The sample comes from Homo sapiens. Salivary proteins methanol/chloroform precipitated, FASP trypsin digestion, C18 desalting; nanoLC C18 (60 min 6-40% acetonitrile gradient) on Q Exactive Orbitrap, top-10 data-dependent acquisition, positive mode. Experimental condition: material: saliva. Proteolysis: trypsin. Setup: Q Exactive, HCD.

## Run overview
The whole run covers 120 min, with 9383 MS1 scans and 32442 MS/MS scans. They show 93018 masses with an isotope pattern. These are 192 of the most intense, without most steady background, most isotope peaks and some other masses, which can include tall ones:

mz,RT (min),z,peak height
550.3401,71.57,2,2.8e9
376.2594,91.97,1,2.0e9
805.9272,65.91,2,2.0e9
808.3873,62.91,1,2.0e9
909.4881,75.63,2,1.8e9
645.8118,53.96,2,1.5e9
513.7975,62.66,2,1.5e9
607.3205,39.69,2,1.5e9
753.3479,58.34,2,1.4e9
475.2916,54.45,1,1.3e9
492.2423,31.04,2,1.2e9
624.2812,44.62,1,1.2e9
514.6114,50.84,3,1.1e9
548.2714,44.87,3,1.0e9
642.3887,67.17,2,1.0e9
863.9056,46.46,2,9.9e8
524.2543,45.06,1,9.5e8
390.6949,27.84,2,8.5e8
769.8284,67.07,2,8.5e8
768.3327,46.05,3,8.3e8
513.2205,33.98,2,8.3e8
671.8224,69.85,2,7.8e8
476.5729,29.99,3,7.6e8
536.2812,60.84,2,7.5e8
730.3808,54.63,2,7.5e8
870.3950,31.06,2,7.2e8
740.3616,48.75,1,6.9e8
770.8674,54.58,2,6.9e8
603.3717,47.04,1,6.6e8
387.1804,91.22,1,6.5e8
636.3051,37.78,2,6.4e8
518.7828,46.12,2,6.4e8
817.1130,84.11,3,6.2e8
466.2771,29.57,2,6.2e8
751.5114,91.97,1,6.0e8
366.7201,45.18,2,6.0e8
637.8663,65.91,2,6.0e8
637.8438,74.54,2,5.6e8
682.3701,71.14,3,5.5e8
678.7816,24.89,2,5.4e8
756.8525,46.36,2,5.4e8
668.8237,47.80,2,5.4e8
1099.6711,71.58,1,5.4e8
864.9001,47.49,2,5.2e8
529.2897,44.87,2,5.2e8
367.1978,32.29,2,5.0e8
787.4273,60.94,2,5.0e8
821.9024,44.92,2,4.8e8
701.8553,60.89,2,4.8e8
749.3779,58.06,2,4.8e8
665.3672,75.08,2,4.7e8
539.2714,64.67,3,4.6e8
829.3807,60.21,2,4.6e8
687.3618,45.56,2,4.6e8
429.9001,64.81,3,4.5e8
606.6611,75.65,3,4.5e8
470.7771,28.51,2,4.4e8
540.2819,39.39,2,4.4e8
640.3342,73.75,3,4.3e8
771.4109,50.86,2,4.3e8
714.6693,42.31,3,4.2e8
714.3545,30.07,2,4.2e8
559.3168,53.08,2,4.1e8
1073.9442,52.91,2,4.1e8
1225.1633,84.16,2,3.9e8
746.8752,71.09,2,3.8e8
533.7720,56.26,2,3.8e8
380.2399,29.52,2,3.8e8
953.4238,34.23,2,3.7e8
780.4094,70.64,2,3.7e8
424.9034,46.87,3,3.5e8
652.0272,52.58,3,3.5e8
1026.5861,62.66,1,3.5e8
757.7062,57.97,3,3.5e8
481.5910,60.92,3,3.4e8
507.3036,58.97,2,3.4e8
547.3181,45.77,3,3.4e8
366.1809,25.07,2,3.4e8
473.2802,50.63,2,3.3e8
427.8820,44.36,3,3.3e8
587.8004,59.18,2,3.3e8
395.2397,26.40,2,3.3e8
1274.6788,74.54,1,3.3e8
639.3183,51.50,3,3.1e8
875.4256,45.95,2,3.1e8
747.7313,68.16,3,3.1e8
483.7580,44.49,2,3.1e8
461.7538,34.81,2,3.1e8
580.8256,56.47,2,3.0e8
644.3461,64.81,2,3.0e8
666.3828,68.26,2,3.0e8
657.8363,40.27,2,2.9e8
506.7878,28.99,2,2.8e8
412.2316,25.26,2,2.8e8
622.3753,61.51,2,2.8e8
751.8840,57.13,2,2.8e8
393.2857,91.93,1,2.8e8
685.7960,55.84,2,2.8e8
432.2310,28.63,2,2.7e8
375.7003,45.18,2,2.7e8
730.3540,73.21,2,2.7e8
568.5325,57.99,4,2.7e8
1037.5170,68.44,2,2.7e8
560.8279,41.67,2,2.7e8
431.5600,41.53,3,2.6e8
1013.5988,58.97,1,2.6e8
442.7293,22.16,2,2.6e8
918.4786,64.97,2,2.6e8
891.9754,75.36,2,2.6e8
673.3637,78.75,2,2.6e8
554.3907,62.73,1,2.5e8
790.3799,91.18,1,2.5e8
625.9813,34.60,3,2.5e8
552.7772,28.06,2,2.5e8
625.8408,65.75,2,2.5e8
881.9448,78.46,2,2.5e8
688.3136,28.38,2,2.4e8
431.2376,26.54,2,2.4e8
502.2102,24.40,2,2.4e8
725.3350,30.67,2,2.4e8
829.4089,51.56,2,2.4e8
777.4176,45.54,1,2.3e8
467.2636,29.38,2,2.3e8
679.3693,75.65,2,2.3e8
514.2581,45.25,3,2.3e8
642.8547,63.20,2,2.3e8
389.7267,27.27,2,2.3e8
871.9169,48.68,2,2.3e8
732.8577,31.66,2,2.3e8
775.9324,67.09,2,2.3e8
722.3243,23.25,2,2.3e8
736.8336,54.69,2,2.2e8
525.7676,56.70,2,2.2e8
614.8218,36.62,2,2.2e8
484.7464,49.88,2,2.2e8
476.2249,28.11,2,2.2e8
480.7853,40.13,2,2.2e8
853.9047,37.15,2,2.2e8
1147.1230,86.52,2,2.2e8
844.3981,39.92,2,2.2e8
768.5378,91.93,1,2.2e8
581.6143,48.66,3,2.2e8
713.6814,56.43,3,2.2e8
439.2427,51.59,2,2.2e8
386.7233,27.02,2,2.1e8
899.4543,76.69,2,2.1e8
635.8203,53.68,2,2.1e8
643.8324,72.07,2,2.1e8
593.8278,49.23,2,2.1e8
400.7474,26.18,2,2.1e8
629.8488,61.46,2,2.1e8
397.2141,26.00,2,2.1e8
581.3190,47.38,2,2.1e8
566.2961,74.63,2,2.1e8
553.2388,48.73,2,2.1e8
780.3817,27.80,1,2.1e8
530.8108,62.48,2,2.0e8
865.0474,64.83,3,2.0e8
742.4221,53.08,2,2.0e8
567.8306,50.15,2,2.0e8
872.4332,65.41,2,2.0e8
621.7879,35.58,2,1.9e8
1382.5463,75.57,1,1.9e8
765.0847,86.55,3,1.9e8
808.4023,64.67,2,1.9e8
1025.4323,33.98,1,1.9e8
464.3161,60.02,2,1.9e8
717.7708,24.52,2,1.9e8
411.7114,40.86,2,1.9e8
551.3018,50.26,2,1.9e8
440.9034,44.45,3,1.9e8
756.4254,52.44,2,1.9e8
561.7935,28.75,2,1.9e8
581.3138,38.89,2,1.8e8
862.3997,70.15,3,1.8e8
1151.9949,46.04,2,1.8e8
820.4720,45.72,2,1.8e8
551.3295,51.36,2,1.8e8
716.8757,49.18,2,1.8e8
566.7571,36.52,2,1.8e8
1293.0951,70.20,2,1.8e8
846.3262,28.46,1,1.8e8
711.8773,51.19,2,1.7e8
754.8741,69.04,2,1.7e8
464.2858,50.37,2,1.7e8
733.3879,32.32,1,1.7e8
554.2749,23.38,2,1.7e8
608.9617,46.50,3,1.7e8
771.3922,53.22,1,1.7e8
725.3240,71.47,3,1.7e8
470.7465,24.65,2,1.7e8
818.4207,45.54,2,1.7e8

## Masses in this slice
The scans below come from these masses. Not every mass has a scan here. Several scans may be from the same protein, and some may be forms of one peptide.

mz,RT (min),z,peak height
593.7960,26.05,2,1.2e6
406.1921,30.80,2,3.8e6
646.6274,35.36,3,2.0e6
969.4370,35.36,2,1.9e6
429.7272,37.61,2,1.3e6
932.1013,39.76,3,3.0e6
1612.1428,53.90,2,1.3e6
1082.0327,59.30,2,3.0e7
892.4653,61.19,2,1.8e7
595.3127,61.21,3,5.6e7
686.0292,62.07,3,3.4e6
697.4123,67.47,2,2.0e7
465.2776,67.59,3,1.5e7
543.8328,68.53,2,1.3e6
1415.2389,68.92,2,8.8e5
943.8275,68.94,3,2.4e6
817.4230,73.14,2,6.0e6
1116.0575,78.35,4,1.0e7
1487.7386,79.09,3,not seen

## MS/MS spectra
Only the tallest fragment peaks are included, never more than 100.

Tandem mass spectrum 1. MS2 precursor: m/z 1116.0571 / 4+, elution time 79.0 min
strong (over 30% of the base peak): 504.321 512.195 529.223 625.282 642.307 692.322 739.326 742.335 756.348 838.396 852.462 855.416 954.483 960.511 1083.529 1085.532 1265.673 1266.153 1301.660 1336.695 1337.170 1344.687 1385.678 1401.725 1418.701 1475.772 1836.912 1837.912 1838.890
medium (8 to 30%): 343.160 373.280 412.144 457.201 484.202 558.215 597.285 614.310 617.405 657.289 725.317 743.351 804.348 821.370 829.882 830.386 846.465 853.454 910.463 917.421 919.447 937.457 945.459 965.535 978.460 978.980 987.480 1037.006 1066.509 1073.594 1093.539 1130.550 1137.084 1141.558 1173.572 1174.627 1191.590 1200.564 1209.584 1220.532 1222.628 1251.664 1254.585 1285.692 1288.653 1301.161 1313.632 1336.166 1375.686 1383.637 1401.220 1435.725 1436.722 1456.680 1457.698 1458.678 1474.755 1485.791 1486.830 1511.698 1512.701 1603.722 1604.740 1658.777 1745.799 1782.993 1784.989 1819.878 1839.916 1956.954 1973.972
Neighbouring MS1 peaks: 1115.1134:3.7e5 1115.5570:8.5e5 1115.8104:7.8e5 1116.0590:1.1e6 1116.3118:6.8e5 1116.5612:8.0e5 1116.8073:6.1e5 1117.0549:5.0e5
Rank 1: LGEDNINVVEGNEQFIS(fo)ASKSIVH(ox)PSYNSNTLNNDIMLIK
Assignment confidence: 0.35
Lower-ranked matches: LGEDNINVVEGNEQFIS(fo)ASKSIVHP(ox)SYNSNTLNNDIMLIK, probability 0.05
Localization is not certain.
From: Serine protease 1 (PRSS1, P00760, Bos taurus), a common contaminant, if the peptide is right
Ions assigned (top candidate): 343.160 [int(DNI)], 373.280 [y3+], 457.201 [int(DNIN)], 504.321 [y4+], 512.195 [b5-NH3+], 529.223 [b5+], 614.310 [a6+], 617.405 [y5+], 625.282 [b6-NH3+], 642.307 [b6+], 739.326 [b7-NH3+], 756.348 [b7+], 838.396 [b8-NH3+], 846.465 [y7+], 855.416 [b8+], 937.457 [b9-NH3+], 954.483 [b9+], 960.511 [y8+], 1066.509 [b10-NH3+], 1073.594 [y9+], 1083.529 [b10+], 1130.550 [b21++], 1174.627 [y10+], 1254.585 [b12+], 1337.170 [y24-NH3++], 1383.637 [b13+], 1475.772 [y26++], 1511.698 [b14+], 1512.701 [b14+ M+1], 1658.777 [b15+], 1819.878 [y16-NH3+], 1836.912 [y16+], 1837.912 [y16+ M+1]

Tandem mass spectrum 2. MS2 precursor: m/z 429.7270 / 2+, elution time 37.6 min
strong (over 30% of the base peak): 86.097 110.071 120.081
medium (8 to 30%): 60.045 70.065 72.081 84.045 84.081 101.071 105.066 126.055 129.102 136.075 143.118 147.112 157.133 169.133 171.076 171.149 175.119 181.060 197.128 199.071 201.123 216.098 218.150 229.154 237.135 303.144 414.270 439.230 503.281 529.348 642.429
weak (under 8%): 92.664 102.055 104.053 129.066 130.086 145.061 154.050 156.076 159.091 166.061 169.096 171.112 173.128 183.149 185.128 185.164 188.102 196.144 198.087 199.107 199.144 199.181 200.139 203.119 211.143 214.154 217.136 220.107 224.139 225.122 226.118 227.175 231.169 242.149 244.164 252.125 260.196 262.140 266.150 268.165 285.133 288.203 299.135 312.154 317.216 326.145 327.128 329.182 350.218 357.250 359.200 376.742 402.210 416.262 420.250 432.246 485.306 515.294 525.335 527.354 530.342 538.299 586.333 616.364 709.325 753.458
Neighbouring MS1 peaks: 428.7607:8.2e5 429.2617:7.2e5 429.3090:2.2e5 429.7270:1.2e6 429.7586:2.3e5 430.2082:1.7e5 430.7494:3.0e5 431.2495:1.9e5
Rank 1: QSGAIVHF
Assignment confidence: 0.80
From: Calcium-activated chloride channel regulator 4 (CLCA4, Q14CN2), if the peptide is right
Ions assigned: 60.045 [imm(S)], 72.081 [imm(V)], 84.045 [imm(Q-NH3)], 86.097 [imm(L/I)], 101.071 [a1+], 110.071 [imm(H)], 120.081 [imm(F)], 188.102 [a2+], 198.087 [b2-H2O+], 199.071 [b2-NH3+], 216.098 [b2+], 242.149 [int(GAI)], 285.133 [y2-H2O+], 303.144 [y2+], 326.145 [b4-H2O+], 327.128 [b4-NH3+], 329.182 [int(SGAI)], 350.218 [int(IVH)], 402.210 [y3+], 439.230 [b5-H2O+], 515.294 [y4+], 538.299 [b6-H2O+], 586.333 [y5+]

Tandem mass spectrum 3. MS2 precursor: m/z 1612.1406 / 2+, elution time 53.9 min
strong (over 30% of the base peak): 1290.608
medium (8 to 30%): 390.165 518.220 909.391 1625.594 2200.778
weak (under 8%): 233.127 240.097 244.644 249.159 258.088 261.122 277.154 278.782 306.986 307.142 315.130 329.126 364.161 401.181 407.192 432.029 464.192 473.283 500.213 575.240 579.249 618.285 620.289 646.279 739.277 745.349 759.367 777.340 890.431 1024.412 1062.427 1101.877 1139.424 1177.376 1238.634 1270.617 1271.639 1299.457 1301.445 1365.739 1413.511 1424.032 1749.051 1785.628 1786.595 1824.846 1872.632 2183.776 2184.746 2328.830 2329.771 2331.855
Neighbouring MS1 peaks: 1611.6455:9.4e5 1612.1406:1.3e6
Rank 1: LYVPYEQGAPC(cam)ASC(cam)PDNC(cam)DDGLC(cam)TNGC(cam)K at M+2
Assignment confidence: 0.85
Lower-ranked matches: LYVPYEQ(deam)GAPC(cam)ASC(cam)PDNC(cam)DDGLC(cam)TNGC(cam)K at M+1, probability 0.15
Deamidation and a 13C precursor both add about 1 Da.
From: Cysteine-rich secretory protein 3 (CRISP3, P54108)
Ions assigned (top candidate): 249.159 [a2+], 277.154 [b2+], 307.142 [y2+], 315.130 [int(EQG)], 329.126 [int(APC(cam))], 364.161 [y3+], 390.165 [int(PYE)], 473.283 [b4+], 518.220 [int(PYEQ)], 575.240 [int(PYEQG)], 579.249 [y5+], 646.279 [int(PYEQGA)], 739.277 [y6+], 909.391 [y8+], 1024.412 [y9+], 1139.424 [y10+], 1299.457 [y11+], 1413.511 [y12+], 1625.594 [y14+], 1785.628 [y15+], 1872.632 [y16+], 2183.776 [y19-NH3+], 2200.778 [y19+], 2328.830 [y21+]

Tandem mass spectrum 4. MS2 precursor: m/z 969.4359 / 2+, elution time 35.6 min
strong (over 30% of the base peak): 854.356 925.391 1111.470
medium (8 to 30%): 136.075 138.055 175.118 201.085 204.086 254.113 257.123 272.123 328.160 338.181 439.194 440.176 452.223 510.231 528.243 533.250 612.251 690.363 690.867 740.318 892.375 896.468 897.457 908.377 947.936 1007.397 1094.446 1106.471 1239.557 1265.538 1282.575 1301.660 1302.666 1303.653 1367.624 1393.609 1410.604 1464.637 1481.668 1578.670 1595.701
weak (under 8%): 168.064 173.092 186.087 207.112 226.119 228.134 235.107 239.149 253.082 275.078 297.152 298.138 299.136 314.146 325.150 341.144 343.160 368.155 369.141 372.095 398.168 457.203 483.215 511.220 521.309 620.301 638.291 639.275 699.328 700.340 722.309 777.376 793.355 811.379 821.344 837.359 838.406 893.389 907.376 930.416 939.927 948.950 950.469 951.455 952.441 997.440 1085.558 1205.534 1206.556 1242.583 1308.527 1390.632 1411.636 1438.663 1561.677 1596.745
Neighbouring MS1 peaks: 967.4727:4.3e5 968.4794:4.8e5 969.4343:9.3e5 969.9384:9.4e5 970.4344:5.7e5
Rank 1: EAAANAQK(carb)WANQC(cam)NYR
Assignment confidence: 0.90
From: Cysteine-rich secretory protein 3 (CRISP3, P54108)
Ions assigned: 136.075 [imm(Y)], 173.092 [a2+], 175.118 [y1+], 186.087 [int(AN)], 201.085 [b2+], 254.113 [b3-H2O+], 257.123 [int(AAN)], 272.123 [b3+], 275.078 [int(C(cam)N)], 314.146 [int(NAQ)], 325.150 [b4-H2O+], 328.160 [int(AAAN)], 338.181 [y2+], 343.160 [b4+], 439.194 [b5-H2O+], 440.176 [b5-NH3+], 452.223 [y3+], 457.203 [b5+], 510.231 [b6-H2O+], 511.220 [b6-NH3+], 528.243 [b6+], 612.251 [y4+], 638.291 [b7-H2O+], 639.275 [b7-NH3+], 740.318 [y5+], 854.356 [y6+], 908.377 [y7-NH3+], 925.391 [y7+], 1094.446 [y8-NH3+], 1111.470 [y8+], 1265.538 [y9-NH3+], 1282.575 [y9+], 1393.609 [y10-NH3+], 1464.637 [y11-NH3+], 1481.668 [y11+], 1578.670 [y12-NH3+], 1595.701 [y12+]

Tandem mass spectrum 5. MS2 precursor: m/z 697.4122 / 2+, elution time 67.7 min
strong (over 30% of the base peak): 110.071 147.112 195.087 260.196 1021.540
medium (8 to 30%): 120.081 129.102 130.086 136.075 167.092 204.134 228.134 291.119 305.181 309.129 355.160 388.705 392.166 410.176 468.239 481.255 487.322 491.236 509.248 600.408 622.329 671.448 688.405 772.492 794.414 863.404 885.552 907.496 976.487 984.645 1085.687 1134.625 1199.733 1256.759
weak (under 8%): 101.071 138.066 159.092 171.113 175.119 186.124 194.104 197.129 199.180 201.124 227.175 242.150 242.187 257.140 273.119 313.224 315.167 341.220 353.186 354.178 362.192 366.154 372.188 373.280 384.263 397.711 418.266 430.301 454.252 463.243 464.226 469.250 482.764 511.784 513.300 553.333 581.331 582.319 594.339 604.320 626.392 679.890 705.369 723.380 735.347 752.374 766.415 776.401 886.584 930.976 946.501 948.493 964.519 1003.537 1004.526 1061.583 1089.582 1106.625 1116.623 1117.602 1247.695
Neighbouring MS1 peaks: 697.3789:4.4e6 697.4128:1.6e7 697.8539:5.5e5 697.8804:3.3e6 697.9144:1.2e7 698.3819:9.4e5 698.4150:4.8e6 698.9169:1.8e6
Rank 1: none found

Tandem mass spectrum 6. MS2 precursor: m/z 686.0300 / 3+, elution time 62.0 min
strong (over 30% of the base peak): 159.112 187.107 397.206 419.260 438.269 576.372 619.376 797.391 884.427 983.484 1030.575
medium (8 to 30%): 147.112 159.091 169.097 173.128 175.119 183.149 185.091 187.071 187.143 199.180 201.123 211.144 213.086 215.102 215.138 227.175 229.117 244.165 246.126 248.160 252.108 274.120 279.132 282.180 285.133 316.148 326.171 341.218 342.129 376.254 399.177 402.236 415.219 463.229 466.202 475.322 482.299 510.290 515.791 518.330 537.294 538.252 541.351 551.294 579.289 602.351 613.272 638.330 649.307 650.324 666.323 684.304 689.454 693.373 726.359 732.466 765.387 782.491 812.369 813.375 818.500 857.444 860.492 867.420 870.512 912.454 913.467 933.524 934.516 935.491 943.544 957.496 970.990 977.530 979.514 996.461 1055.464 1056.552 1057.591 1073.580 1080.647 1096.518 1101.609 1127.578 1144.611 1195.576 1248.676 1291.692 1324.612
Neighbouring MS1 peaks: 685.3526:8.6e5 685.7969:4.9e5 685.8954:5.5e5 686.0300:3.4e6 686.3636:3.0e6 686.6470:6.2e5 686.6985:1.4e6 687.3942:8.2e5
Rank 1: unknown

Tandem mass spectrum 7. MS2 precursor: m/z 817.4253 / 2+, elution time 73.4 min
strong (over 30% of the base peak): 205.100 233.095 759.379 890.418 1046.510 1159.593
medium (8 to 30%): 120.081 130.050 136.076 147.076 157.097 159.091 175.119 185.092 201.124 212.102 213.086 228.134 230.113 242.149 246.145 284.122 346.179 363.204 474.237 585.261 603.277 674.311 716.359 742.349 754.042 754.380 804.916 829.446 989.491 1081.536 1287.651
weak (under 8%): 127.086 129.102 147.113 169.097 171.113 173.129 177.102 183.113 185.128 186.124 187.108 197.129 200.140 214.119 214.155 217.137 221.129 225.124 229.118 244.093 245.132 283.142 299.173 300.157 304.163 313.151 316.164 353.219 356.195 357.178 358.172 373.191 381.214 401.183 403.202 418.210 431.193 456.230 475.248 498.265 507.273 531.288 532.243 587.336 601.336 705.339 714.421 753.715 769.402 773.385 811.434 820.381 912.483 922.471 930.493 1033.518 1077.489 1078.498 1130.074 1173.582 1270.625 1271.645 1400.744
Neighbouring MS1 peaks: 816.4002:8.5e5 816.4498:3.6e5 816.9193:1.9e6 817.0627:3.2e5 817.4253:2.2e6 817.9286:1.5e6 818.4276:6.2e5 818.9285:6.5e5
Rank 1: DPAFTALLTTQTQVQ
Assignment confidence: 0.99
From: Cysteine-rich secretory protein 3 (CRISP3, P54108)
Ions assigned: 120.081 [imm(F)], 130.050 [y1-NH3+], 147.076 [y1+], 185.092 [a2+], 213.086 [b2+], 228.134 [y2-H2O+], 229.118 [y2-NH3+], 246.145 [y2+], 284.122 [b3+], 316.164 [int(PAF)], 356.195 [y3-H2O+], 357.178 [y3-NH3+], 358.172 [int(QTQ)], 431.193 [b4+], 475.248 [y4+], 532.243 [b5+], 585.261 [b6-H2O+], 601.336 [int(PAFTAL)], 603.277 [b6+], 716.359 [b7+], 811.434 [b8-H2O+], 829.446 [b8+], 912.483 [b9-H2O+], 930.493 [b9+], 1159.593 [b11+]
Another precursor seems to contribute: TMLQIGVMPMLNER [z=2] - 175.119 [y1+], 233.095 [b2+], 304.163 [y2+], 346.179 [b3+], 474.237 [b4+], 531.288 [y4+], 759.379 [y6+], 890.418 [y7+], 989.491 [y8+], 1046.510 [y9+], 1287.651 [y11+], 1400.744 [y12+]

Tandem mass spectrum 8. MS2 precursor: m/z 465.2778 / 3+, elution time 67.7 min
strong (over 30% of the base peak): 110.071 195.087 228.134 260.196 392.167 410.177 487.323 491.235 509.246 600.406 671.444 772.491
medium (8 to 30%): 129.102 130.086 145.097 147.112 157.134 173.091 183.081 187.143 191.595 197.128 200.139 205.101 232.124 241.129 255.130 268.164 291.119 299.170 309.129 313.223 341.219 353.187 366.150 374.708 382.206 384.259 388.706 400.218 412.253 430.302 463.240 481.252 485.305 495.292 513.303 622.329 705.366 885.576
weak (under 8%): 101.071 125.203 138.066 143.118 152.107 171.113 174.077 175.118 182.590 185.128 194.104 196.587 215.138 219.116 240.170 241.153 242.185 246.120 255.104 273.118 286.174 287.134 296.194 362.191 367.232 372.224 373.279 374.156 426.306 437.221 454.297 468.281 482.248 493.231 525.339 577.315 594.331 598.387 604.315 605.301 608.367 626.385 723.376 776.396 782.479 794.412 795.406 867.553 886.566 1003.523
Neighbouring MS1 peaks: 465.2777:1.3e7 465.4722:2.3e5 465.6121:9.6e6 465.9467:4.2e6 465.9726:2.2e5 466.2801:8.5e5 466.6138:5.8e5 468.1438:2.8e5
Rank 1: not identified

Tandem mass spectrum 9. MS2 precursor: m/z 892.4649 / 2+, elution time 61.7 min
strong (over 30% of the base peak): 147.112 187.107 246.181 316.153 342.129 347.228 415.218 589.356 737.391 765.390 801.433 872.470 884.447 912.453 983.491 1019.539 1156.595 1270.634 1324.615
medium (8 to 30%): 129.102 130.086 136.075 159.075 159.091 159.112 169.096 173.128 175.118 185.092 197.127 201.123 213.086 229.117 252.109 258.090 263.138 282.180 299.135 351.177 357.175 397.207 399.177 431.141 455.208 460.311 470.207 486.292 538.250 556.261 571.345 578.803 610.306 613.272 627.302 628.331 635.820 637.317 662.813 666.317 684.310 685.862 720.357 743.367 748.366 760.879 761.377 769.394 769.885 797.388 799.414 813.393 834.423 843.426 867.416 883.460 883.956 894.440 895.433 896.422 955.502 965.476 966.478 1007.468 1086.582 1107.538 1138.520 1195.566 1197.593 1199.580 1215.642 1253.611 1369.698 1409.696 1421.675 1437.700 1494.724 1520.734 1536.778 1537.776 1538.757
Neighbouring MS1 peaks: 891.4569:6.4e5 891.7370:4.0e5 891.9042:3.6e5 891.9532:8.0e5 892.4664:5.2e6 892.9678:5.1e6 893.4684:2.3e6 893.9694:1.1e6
Rank 1: VSLDVNHFAPDELTVK
Assignment confidence: 0.99
From: Heat shock protein beta-1 (HSPB1, P04792)
Ions assigned: 129.102 [y1-H2O+], 130.086 [y1-NH3+], 147.112 [y1+], 159.112 [a2+], 169.096 [b2-H2O+], 173.128 [int(SL-CO)], 185.092 [int(PD-CO)], 187.107 [b2+], 201.123 [int(SL)], 213.086 [int(PD)], 229.117 [int(LD)], 246.181 [y2+], 252.109 [int(NH)], 282.180 [b3-H2O+], 342.129 [int(PDE)], 347.228 [y3+], 351.177 [int(VNH)], 397.207 [b4-H2O+], 399.177 [int(NHF)], 415.218 [b4+], 460.311 [y4+], 556.261 [int(PDELT)], 571.345 [y5-H2O+], 578.803 [y10++], 589.356 [y5+], 628.331 [b6+], 635.820 [y11++], 662.813 [b12++], 737.391 [a7+], 748.366 [b7-NH3+], 765.390 [b7+], 799.414 [y14++], 801.433 [y7+], 834.423 [y15-NH3++], 872.470 [y8+], 883.460 [parent-H2O++], 883.956 [parent-NH3++], 894.440 [b8-H2O+], 895.433 [b8-NH3+], 912.453 [b8+], 955.502 [a9+], 965.476 [b9-H2O+], 983.491 [b9+], 1019.539 [y9+], 1156.595 [y10+], 1195.566 [b11+], 1253.611 [y11-NH3+], 1270.634 [y11+], 1324.615 [b12+], 1369.698 [y12+], 1409.696 [a13+], 1437.700 [b13+], 1520.734 [b14-H2O+], 1538.757 [b14+]

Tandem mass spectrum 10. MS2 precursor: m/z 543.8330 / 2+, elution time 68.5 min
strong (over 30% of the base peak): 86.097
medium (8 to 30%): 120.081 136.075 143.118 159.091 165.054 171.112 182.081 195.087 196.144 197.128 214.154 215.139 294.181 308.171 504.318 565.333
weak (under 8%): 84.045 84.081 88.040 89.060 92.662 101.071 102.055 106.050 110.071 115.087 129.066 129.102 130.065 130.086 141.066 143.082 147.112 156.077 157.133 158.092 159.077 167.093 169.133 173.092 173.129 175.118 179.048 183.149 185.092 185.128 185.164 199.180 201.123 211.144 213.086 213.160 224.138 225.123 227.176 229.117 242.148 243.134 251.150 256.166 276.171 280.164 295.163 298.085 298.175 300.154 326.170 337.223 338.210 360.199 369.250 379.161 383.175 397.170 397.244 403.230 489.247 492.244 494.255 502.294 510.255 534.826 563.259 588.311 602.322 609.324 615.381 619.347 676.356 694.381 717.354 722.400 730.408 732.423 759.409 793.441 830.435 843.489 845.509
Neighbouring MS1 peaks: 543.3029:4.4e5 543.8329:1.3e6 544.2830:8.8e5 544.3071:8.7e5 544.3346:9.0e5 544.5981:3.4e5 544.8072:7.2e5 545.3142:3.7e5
Rank 1: QLILDPIFK
Assignment confidence: 0.99
From: Elongation factor 2 (EEF2, P13639)
Ions assigned: 84.045 [imm(Q-NH3)], 84.081 [imm(K-NH3)], 86.097 [imm(L/I)], 88.040 [imm(D)], 101.071 [a1+], 120.081 [imm(F)], 129.102 [y1-H2O+], 130.086 [y1-NH3+], 147.112 [y1+], 214.154 [a2+], 224.138 [b2-H2O+], 225.123 [b2-NH3+], 242.148 [b2+], 276.171 [y2-H2O+], 294.181 [y2+], 326.170 [int(LDP)], 337.223 [b3-H2O+], 338.210 [b3-NH3+], 504.318 [y4+], 534.826 [parent-H2O++], 565.333 [b5-H2O+], 602.322 [y5-NH3+], 619.347 [y5+], 732.423 [y6+], 845.509 [y7+]

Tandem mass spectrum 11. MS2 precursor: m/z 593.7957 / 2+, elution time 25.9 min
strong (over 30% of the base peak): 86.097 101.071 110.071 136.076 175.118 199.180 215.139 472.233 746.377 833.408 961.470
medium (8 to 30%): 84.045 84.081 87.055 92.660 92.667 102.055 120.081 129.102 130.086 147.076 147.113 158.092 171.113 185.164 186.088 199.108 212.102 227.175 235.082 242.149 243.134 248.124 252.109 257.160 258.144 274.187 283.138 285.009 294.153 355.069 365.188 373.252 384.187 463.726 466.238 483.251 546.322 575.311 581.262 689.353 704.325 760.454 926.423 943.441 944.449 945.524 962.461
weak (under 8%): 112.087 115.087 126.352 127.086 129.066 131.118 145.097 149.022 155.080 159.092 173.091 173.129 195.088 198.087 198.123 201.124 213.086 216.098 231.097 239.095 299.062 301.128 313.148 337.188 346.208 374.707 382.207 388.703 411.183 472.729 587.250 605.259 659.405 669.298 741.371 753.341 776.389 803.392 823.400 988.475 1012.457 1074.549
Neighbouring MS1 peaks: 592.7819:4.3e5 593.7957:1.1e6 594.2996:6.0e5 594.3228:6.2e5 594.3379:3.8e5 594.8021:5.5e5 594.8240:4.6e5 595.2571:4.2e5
Rank 1: TPNAVVGHYTQ
Assignment confidence: 0.85
From: Cysteine-rich secretory protein 3 (CRISP3, P54108)
Ions assigned: 84.045 [imm(Q-NH3)], 87.055 [imm(N)], 101.071 [imm(Q)], 110.071 [imm(H)], 129.066 [y1-H2O+], 136.076 [imm(Y)], 147.076 [y1+], 171.113 [a2+], 199.108 [b2+], 231.097 [y2-NH3+], 248.124 [y2+], 313.148 [b3+], 384.187 [b4+], 388.703 [b8++], 411.183 [y3+], 466.238 [b5-NH3+], 483.251 [b5+], 587.250 [y5-H2O+], 605.259 [y5+], 704.325 [y6+], 776.389 [b8+], 803.392 [y7+], 988.475 [y9+]

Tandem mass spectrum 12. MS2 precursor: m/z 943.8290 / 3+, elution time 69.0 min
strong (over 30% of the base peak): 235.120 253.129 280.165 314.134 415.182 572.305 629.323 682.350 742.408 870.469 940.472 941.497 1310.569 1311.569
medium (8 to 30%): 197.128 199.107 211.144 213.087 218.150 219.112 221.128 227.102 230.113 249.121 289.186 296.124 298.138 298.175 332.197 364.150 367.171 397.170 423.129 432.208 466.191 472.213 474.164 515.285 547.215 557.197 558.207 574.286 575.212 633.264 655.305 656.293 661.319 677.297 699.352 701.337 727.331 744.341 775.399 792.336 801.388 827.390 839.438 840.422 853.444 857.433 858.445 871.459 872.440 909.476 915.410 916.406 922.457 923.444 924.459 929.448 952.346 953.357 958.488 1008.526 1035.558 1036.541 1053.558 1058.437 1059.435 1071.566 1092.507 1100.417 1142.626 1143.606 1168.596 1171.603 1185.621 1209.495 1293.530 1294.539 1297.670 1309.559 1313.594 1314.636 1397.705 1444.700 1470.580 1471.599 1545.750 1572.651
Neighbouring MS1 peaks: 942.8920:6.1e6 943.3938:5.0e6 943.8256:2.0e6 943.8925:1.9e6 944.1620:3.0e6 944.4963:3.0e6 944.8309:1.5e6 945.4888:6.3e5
Rank 1: LATQSNEITIPVTFESR(cit)AQLGGPEAAK
Assignment confidence: 0.99
From: Heat shock protein beta-1 (HSPB1, P04792)
Ions assigned: 218.150 [y2+], 280.165 [int(PVT-H2O)], 289.186 [y3+], 298.138 [int(PEA)], 298.175 [int(PVT)], 364.150 [int(FES)], 515.285 [y5+], 572.305 [y6+], 574.286 [int(PVTFE)], 629.323 [y7+], 661.319 [int(PVTFES)], 727.331 [b7-NH3+], 742.408 [y8+], 744.341 [b7+], 839.438 [b8-H2O+], 840.422 [b8-NH3+], 853.444 [y9-NH3+], 857.433 [b8+], 870.469 [y9+], 940.472 [b9-H2O+], 941.497 [y10+], 958.488 [b9+], 1053.558 [b10-H2O+], 1071.566 [b10+], 1168.596 [y12-NH3+], 1185.621 [y12+], 1297.670 [b25-H2O++], 1444.700 [y14-NH3+], 1545.750 [y15-NH3+]

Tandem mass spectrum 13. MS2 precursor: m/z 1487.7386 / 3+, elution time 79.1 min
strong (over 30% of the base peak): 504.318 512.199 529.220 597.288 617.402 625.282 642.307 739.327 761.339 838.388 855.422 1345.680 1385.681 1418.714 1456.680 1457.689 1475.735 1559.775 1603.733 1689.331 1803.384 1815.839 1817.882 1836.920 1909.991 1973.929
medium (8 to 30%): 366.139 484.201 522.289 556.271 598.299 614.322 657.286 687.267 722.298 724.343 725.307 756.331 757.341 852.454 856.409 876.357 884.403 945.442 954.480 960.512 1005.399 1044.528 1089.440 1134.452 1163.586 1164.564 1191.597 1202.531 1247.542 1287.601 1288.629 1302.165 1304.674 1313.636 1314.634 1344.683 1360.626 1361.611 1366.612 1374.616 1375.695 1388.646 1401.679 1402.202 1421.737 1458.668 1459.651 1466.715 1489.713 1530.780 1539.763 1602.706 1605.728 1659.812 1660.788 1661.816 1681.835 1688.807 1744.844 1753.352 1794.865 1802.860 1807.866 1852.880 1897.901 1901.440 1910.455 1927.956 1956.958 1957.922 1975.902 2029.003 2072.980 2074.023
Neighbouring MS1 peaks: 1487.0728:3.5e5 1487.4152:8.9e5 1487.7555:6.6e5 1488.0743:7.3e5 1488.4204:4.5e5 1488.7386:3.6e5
Rank 1: LGEDNINVVEGNEQFISAS(fo)KSIVHP(ox)SYNSNTLNNDIMLIK
Assignment confidence: 0.30
Lower-ranked matches: LGEDNINVVEGNEQFISAS(fo)KSIVH(ox)PSYNSNTLNNDIMLIK, probability 0.05
Localization is not certain.
From: Serine protease 1 (PRSS1, P00760, Bos taurus), a common contaminant, if the peptide is right
Ions assigned (top candidate): 504.318 [y4+], 512.199 [b5-NH3+], 529.220 [b5+], 617.402 [y5+], 625.282 [b6-NH3+], 642.307 [b6+], 739.327 [b7-NH3+], 838.388 [b8-NH3+], 855.422 [b8+], 954.480 [b9+], 960.512 [y8+], 1302.165 [y23++], 1345.680 [y24++], 1366.612 [b13-NH3+], 1375.695 [y12+], 1402.202 [y25++], 1466.715 [y26-H2O++], 1475.735 [y26++], 1530.780 [y27-H2O++], 1539.763 [y27++], 1794.865 [y32-H2O++], 1852.880 [y16+], 1901.440 [y34-H2O++], 1910.455 [y34++], 2072.980 [y37-NH3++]

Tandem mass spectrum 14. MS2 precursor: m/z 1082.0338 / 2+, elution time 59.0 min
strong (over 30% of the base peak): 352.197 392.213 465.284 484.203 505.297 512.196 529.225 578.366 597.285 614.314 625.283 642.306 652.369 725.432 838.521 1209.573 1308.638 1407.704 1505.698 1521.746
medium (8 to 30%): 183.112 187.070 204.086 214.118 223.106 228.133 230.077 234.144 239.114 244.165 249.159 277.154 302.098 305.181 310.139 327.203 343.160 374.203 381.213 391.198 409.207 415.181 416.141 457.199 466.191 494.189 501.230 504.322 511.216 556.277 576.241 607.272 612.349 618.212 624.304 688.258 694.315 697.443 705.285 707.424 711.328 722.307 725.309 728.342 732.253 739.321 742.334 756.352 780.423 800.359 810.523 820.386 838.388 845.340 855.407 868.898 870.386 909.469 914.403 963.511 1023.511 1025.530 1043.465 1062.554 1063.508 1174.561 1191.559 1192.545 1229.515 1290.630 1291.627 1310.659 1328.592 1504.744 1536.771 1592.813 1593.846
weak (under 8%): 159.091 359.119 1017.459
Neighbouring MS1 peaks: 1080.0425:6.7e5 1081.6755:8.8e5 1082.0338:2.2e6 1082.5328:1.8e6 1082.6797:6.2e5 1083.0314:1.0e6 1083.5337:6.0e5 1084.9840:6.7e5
Rank 1: LGEDNINVVEGNEQFISASK
Assignment confidence: 0.99
From: Serine protease 1 (PRSS1, P00760, Bos taurus), a common contaminant
Ions assigned: 187.070 [int(GE)], 214.118 [int(NV)], 228.133 [int(NI)], 230.077 [int(DN)], 234.144 [y2+], 302.098 [int(GED)], 305.181 [y3+], 327.203 [int(INV)], 343.160 [int(DNI)], 359.119 [int(EDN)], 374.203 [y4-H2O+], 392.213 [y4+], 415.181 [b4+], 416.141 [int(GEDN)], 457.199 [int(DNIN)], 501.230 [a5+], 505.297 [y5+], 511.216 [b5-H2O+], 512.196 [b5-NH3+], 529.225 [b5+], 614.314 [a6+], 624.304 [b6-H2O+], 625.283 [b6-NH3+], 642.306 [b6+], 652.369 [y6+], 739.321 [b7-NH3+], 756.352 [b7+], 780.423 [y7+], 838.388 [b8-NH3+], 909.469 [y8+], 1023.511 [y9+], 1063.508 [y10-NH3+], 1191.559 [y11-H2O+], 1192.545 [y11-NH3+], 1209.573 [y11+], 1290.630 [y12-H2O+], 1291.627 [y12-NH3+], 1308.638 [y12+], 1407.704 [y13+], 1521.746 [y14+]

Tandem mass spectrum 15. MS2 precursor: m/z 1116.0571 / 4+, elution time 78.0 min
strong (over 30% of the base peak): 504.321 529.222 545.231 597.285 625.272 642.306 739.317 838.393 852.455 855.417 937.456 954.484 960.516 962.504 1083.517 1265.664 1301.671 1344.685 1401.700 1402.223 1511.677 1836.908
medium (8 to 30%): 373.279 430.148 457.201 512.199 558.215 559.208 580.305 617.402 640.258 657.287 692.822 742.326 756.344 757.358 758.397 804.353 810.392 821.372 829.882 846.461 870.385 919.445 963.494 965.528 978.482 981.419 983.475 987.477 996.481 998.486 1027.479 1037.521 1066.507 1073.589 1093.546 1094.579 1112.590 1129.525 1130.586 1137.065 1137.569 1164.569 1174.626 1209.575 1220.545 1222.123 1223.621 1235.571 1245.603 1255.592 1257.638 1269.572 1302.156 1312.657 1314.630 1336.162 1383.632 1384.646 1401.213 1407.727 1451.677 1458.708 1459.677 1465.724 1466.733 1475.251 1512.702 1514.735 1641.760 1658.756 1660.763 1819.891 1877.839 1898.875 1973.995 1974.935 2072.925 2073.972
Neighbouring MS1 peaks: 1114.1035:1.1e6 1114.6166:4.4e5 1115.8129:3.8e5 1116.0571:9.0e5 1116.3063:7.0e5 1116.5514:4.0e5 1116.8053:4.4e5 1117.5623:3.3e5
Rank 1: LGEDNINVVEGNEQFISAS(fo)KSIVH(ox)PSYNSNTLNNDIMLIK
Assignment confidence: 0.35
Lower-ranked matches: LGEDNINVVEGNEQFISAS(fo)KSIVHP(ox)SYNSNTLNNDIMLIK, probability 0.05
Localization is not certain.
From: Serine protease 1 (PRSS1, P00760, Bos taurus), a common contaminant, if the peptide is right
Ions assigned (top candidate): 373.279 [y3+], 457.201 [int(DNIN)], 504.321 [y4+], 512.199 [b5-NH3+], 529.222 [b5+], 617.402 [y5+], 625.272 [b6-NH3+], 642.306 [b6+], 739.317 [b7-NH3+], 756.344 [b7+], 838.393 [b8-NH3+], 846.461 [y7+], 855.417 [b8+], 937.456 [b9-NH3+], 954.484 [b9+], 960.516 [y8+], 1066.507 [b10-NH3+], 1073.589 [y9+], 1083.517 [b10+], 1257.638 [y22-H2O++], 1302.156 [y23++], 1383.632 [b13+], 1384.646 [b13+ M+1], 1402.223 [y25++], 1466.733 [y26-H2O++], 1511.677 [b14+], 1658.756 [b15+], 1819.891 [y16-NH3+], 1836.908 [y16+]

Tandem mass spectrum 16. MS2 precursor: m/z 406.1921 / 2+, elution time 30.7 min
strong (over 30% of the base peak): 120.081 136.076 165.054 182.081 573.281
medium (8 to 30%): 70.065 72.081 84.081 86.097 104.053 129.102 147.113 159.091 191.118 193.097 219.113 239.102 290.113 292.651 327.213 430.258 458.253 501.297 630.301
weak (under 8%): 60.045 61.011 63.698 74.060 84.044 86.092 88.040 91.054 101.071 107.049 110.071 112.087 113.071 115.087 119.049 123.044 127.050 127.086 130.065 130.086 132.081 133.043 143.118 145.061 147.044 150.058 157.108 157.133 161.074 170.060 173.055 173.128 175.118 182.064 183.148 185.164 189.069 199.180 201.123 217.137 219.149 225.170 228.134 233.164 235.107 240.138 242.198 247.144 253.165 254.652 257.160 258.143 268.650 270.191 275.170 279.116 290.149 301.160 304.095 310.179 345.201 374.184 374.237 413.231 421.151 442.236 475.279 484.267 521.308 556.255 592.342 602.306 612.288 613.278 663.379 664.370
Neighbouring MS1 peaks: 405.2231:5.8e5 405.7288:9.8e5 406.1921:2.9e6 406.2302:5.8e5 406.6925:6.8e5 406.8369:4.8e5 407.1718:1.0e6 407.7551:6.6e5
Rank 1: RLGMDGY
Assignment confidence: 0.95
From: Lysozyme C (LYZ, P61626)
Ions assigned: 86.097 [imm(L/I)], 88.040 [imm(D)], 104.053 [imm(M)], 112.087 [imm(R-NH3)], 136.076 [imm(Y)], 145.061 [int(DG-CO)], 161.074 [int(GM-CO)], 173.055 [int(DG)], 182.081 [y1+], 189.069 [int(GM)], 239.102 [y2+], 242.198 [a2+], 253.165 [b2-NH3+], 270.191 [b2+], 304.095 [int(GMD)], 327.213 [b3+], 430.258 [a4+], 458.253 [b4+], 556.255 [b5-NH3+], 573.281 [b5+], 602.306 [a6+], 612.288 [b6-H2O+], 613.278 [b6-NH3+], 630.301 [b6+]

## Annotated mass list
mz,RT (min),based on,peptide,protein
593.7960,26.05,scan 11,TPNAVVGHYTQ,CRISP3
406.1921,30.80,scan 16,RLGMDGY,LYZ
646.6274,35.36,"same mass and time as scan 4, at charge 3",EAAANAQK(carb)WANQC(cam)NYR,CRISP3
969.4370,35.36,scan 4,EAAANAQK(carb)WANQC(cam)NYR,CRISP3
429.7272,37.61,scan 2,QSGAIVHF (uncertain),"CLCA4, if the peptide is right"
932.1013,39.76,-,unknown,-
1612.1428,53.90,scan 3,LYVPYEQGAPC(cam)ASC(cam)PDNC(cam)DDGLC(cam)TNGC(cam)K at M+2,CRISP3
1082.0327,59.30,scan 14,LGEDNINVVEGNEQFISASK,"PRSS1 of Bos taurus, a contaminant"
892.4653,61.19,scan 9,VSLDVNHFAPDELTVK,HSPB1
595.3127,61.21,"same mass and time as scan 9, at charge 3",VSLDVNHFAPDELTVK,HSPB1
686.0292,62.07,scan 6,unknown,-
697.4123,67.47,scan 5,unknown,-
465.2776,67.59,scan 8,unknown,-
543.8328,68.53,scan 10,QLILDPIFK,EEF2
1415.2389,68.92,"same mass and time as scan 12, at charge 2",LATQSNEITIPVTFESR(cit)AQLGGPEAAK,HSPB1
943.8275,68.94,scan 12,LATQSNEITIPVTFESR(cit)AQLGGPEAAK,HSPB1
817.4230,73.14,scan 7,DPAFTALLTTQTQVQ,CRISP3
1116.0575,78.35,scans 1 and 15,LGEDNINVVEGNEQFISAS(fo)KSIVH(ox)PSYNSNTLNNDIMLIK (only a guess),"PRSS1 of Bos taurus, a contaminant, if the peptide is right"
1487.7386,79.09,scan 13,LGEDNINVVEGNEQFISAS(fo)KSIVHP(ox)SYNSNTLNNDIMLIK (only a guess),"PRSS1 of Bos taurus, a contaminant, if the peptide is right"

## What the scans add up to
- Scans 3, 4, 7 and 11: 4 peptides of Cysteine-rich secretory protein 3 (CRISP3, P54108). These scans cover residues 25-39, 68-83, 131-141 and 181-208 of its 245 residues.
- Scans 9 and 12: 2 peptides of Heat shock protein beta-1 (HSPB1, P04792). These scans cover residues 97-112 and 172-198 of its 205 residues.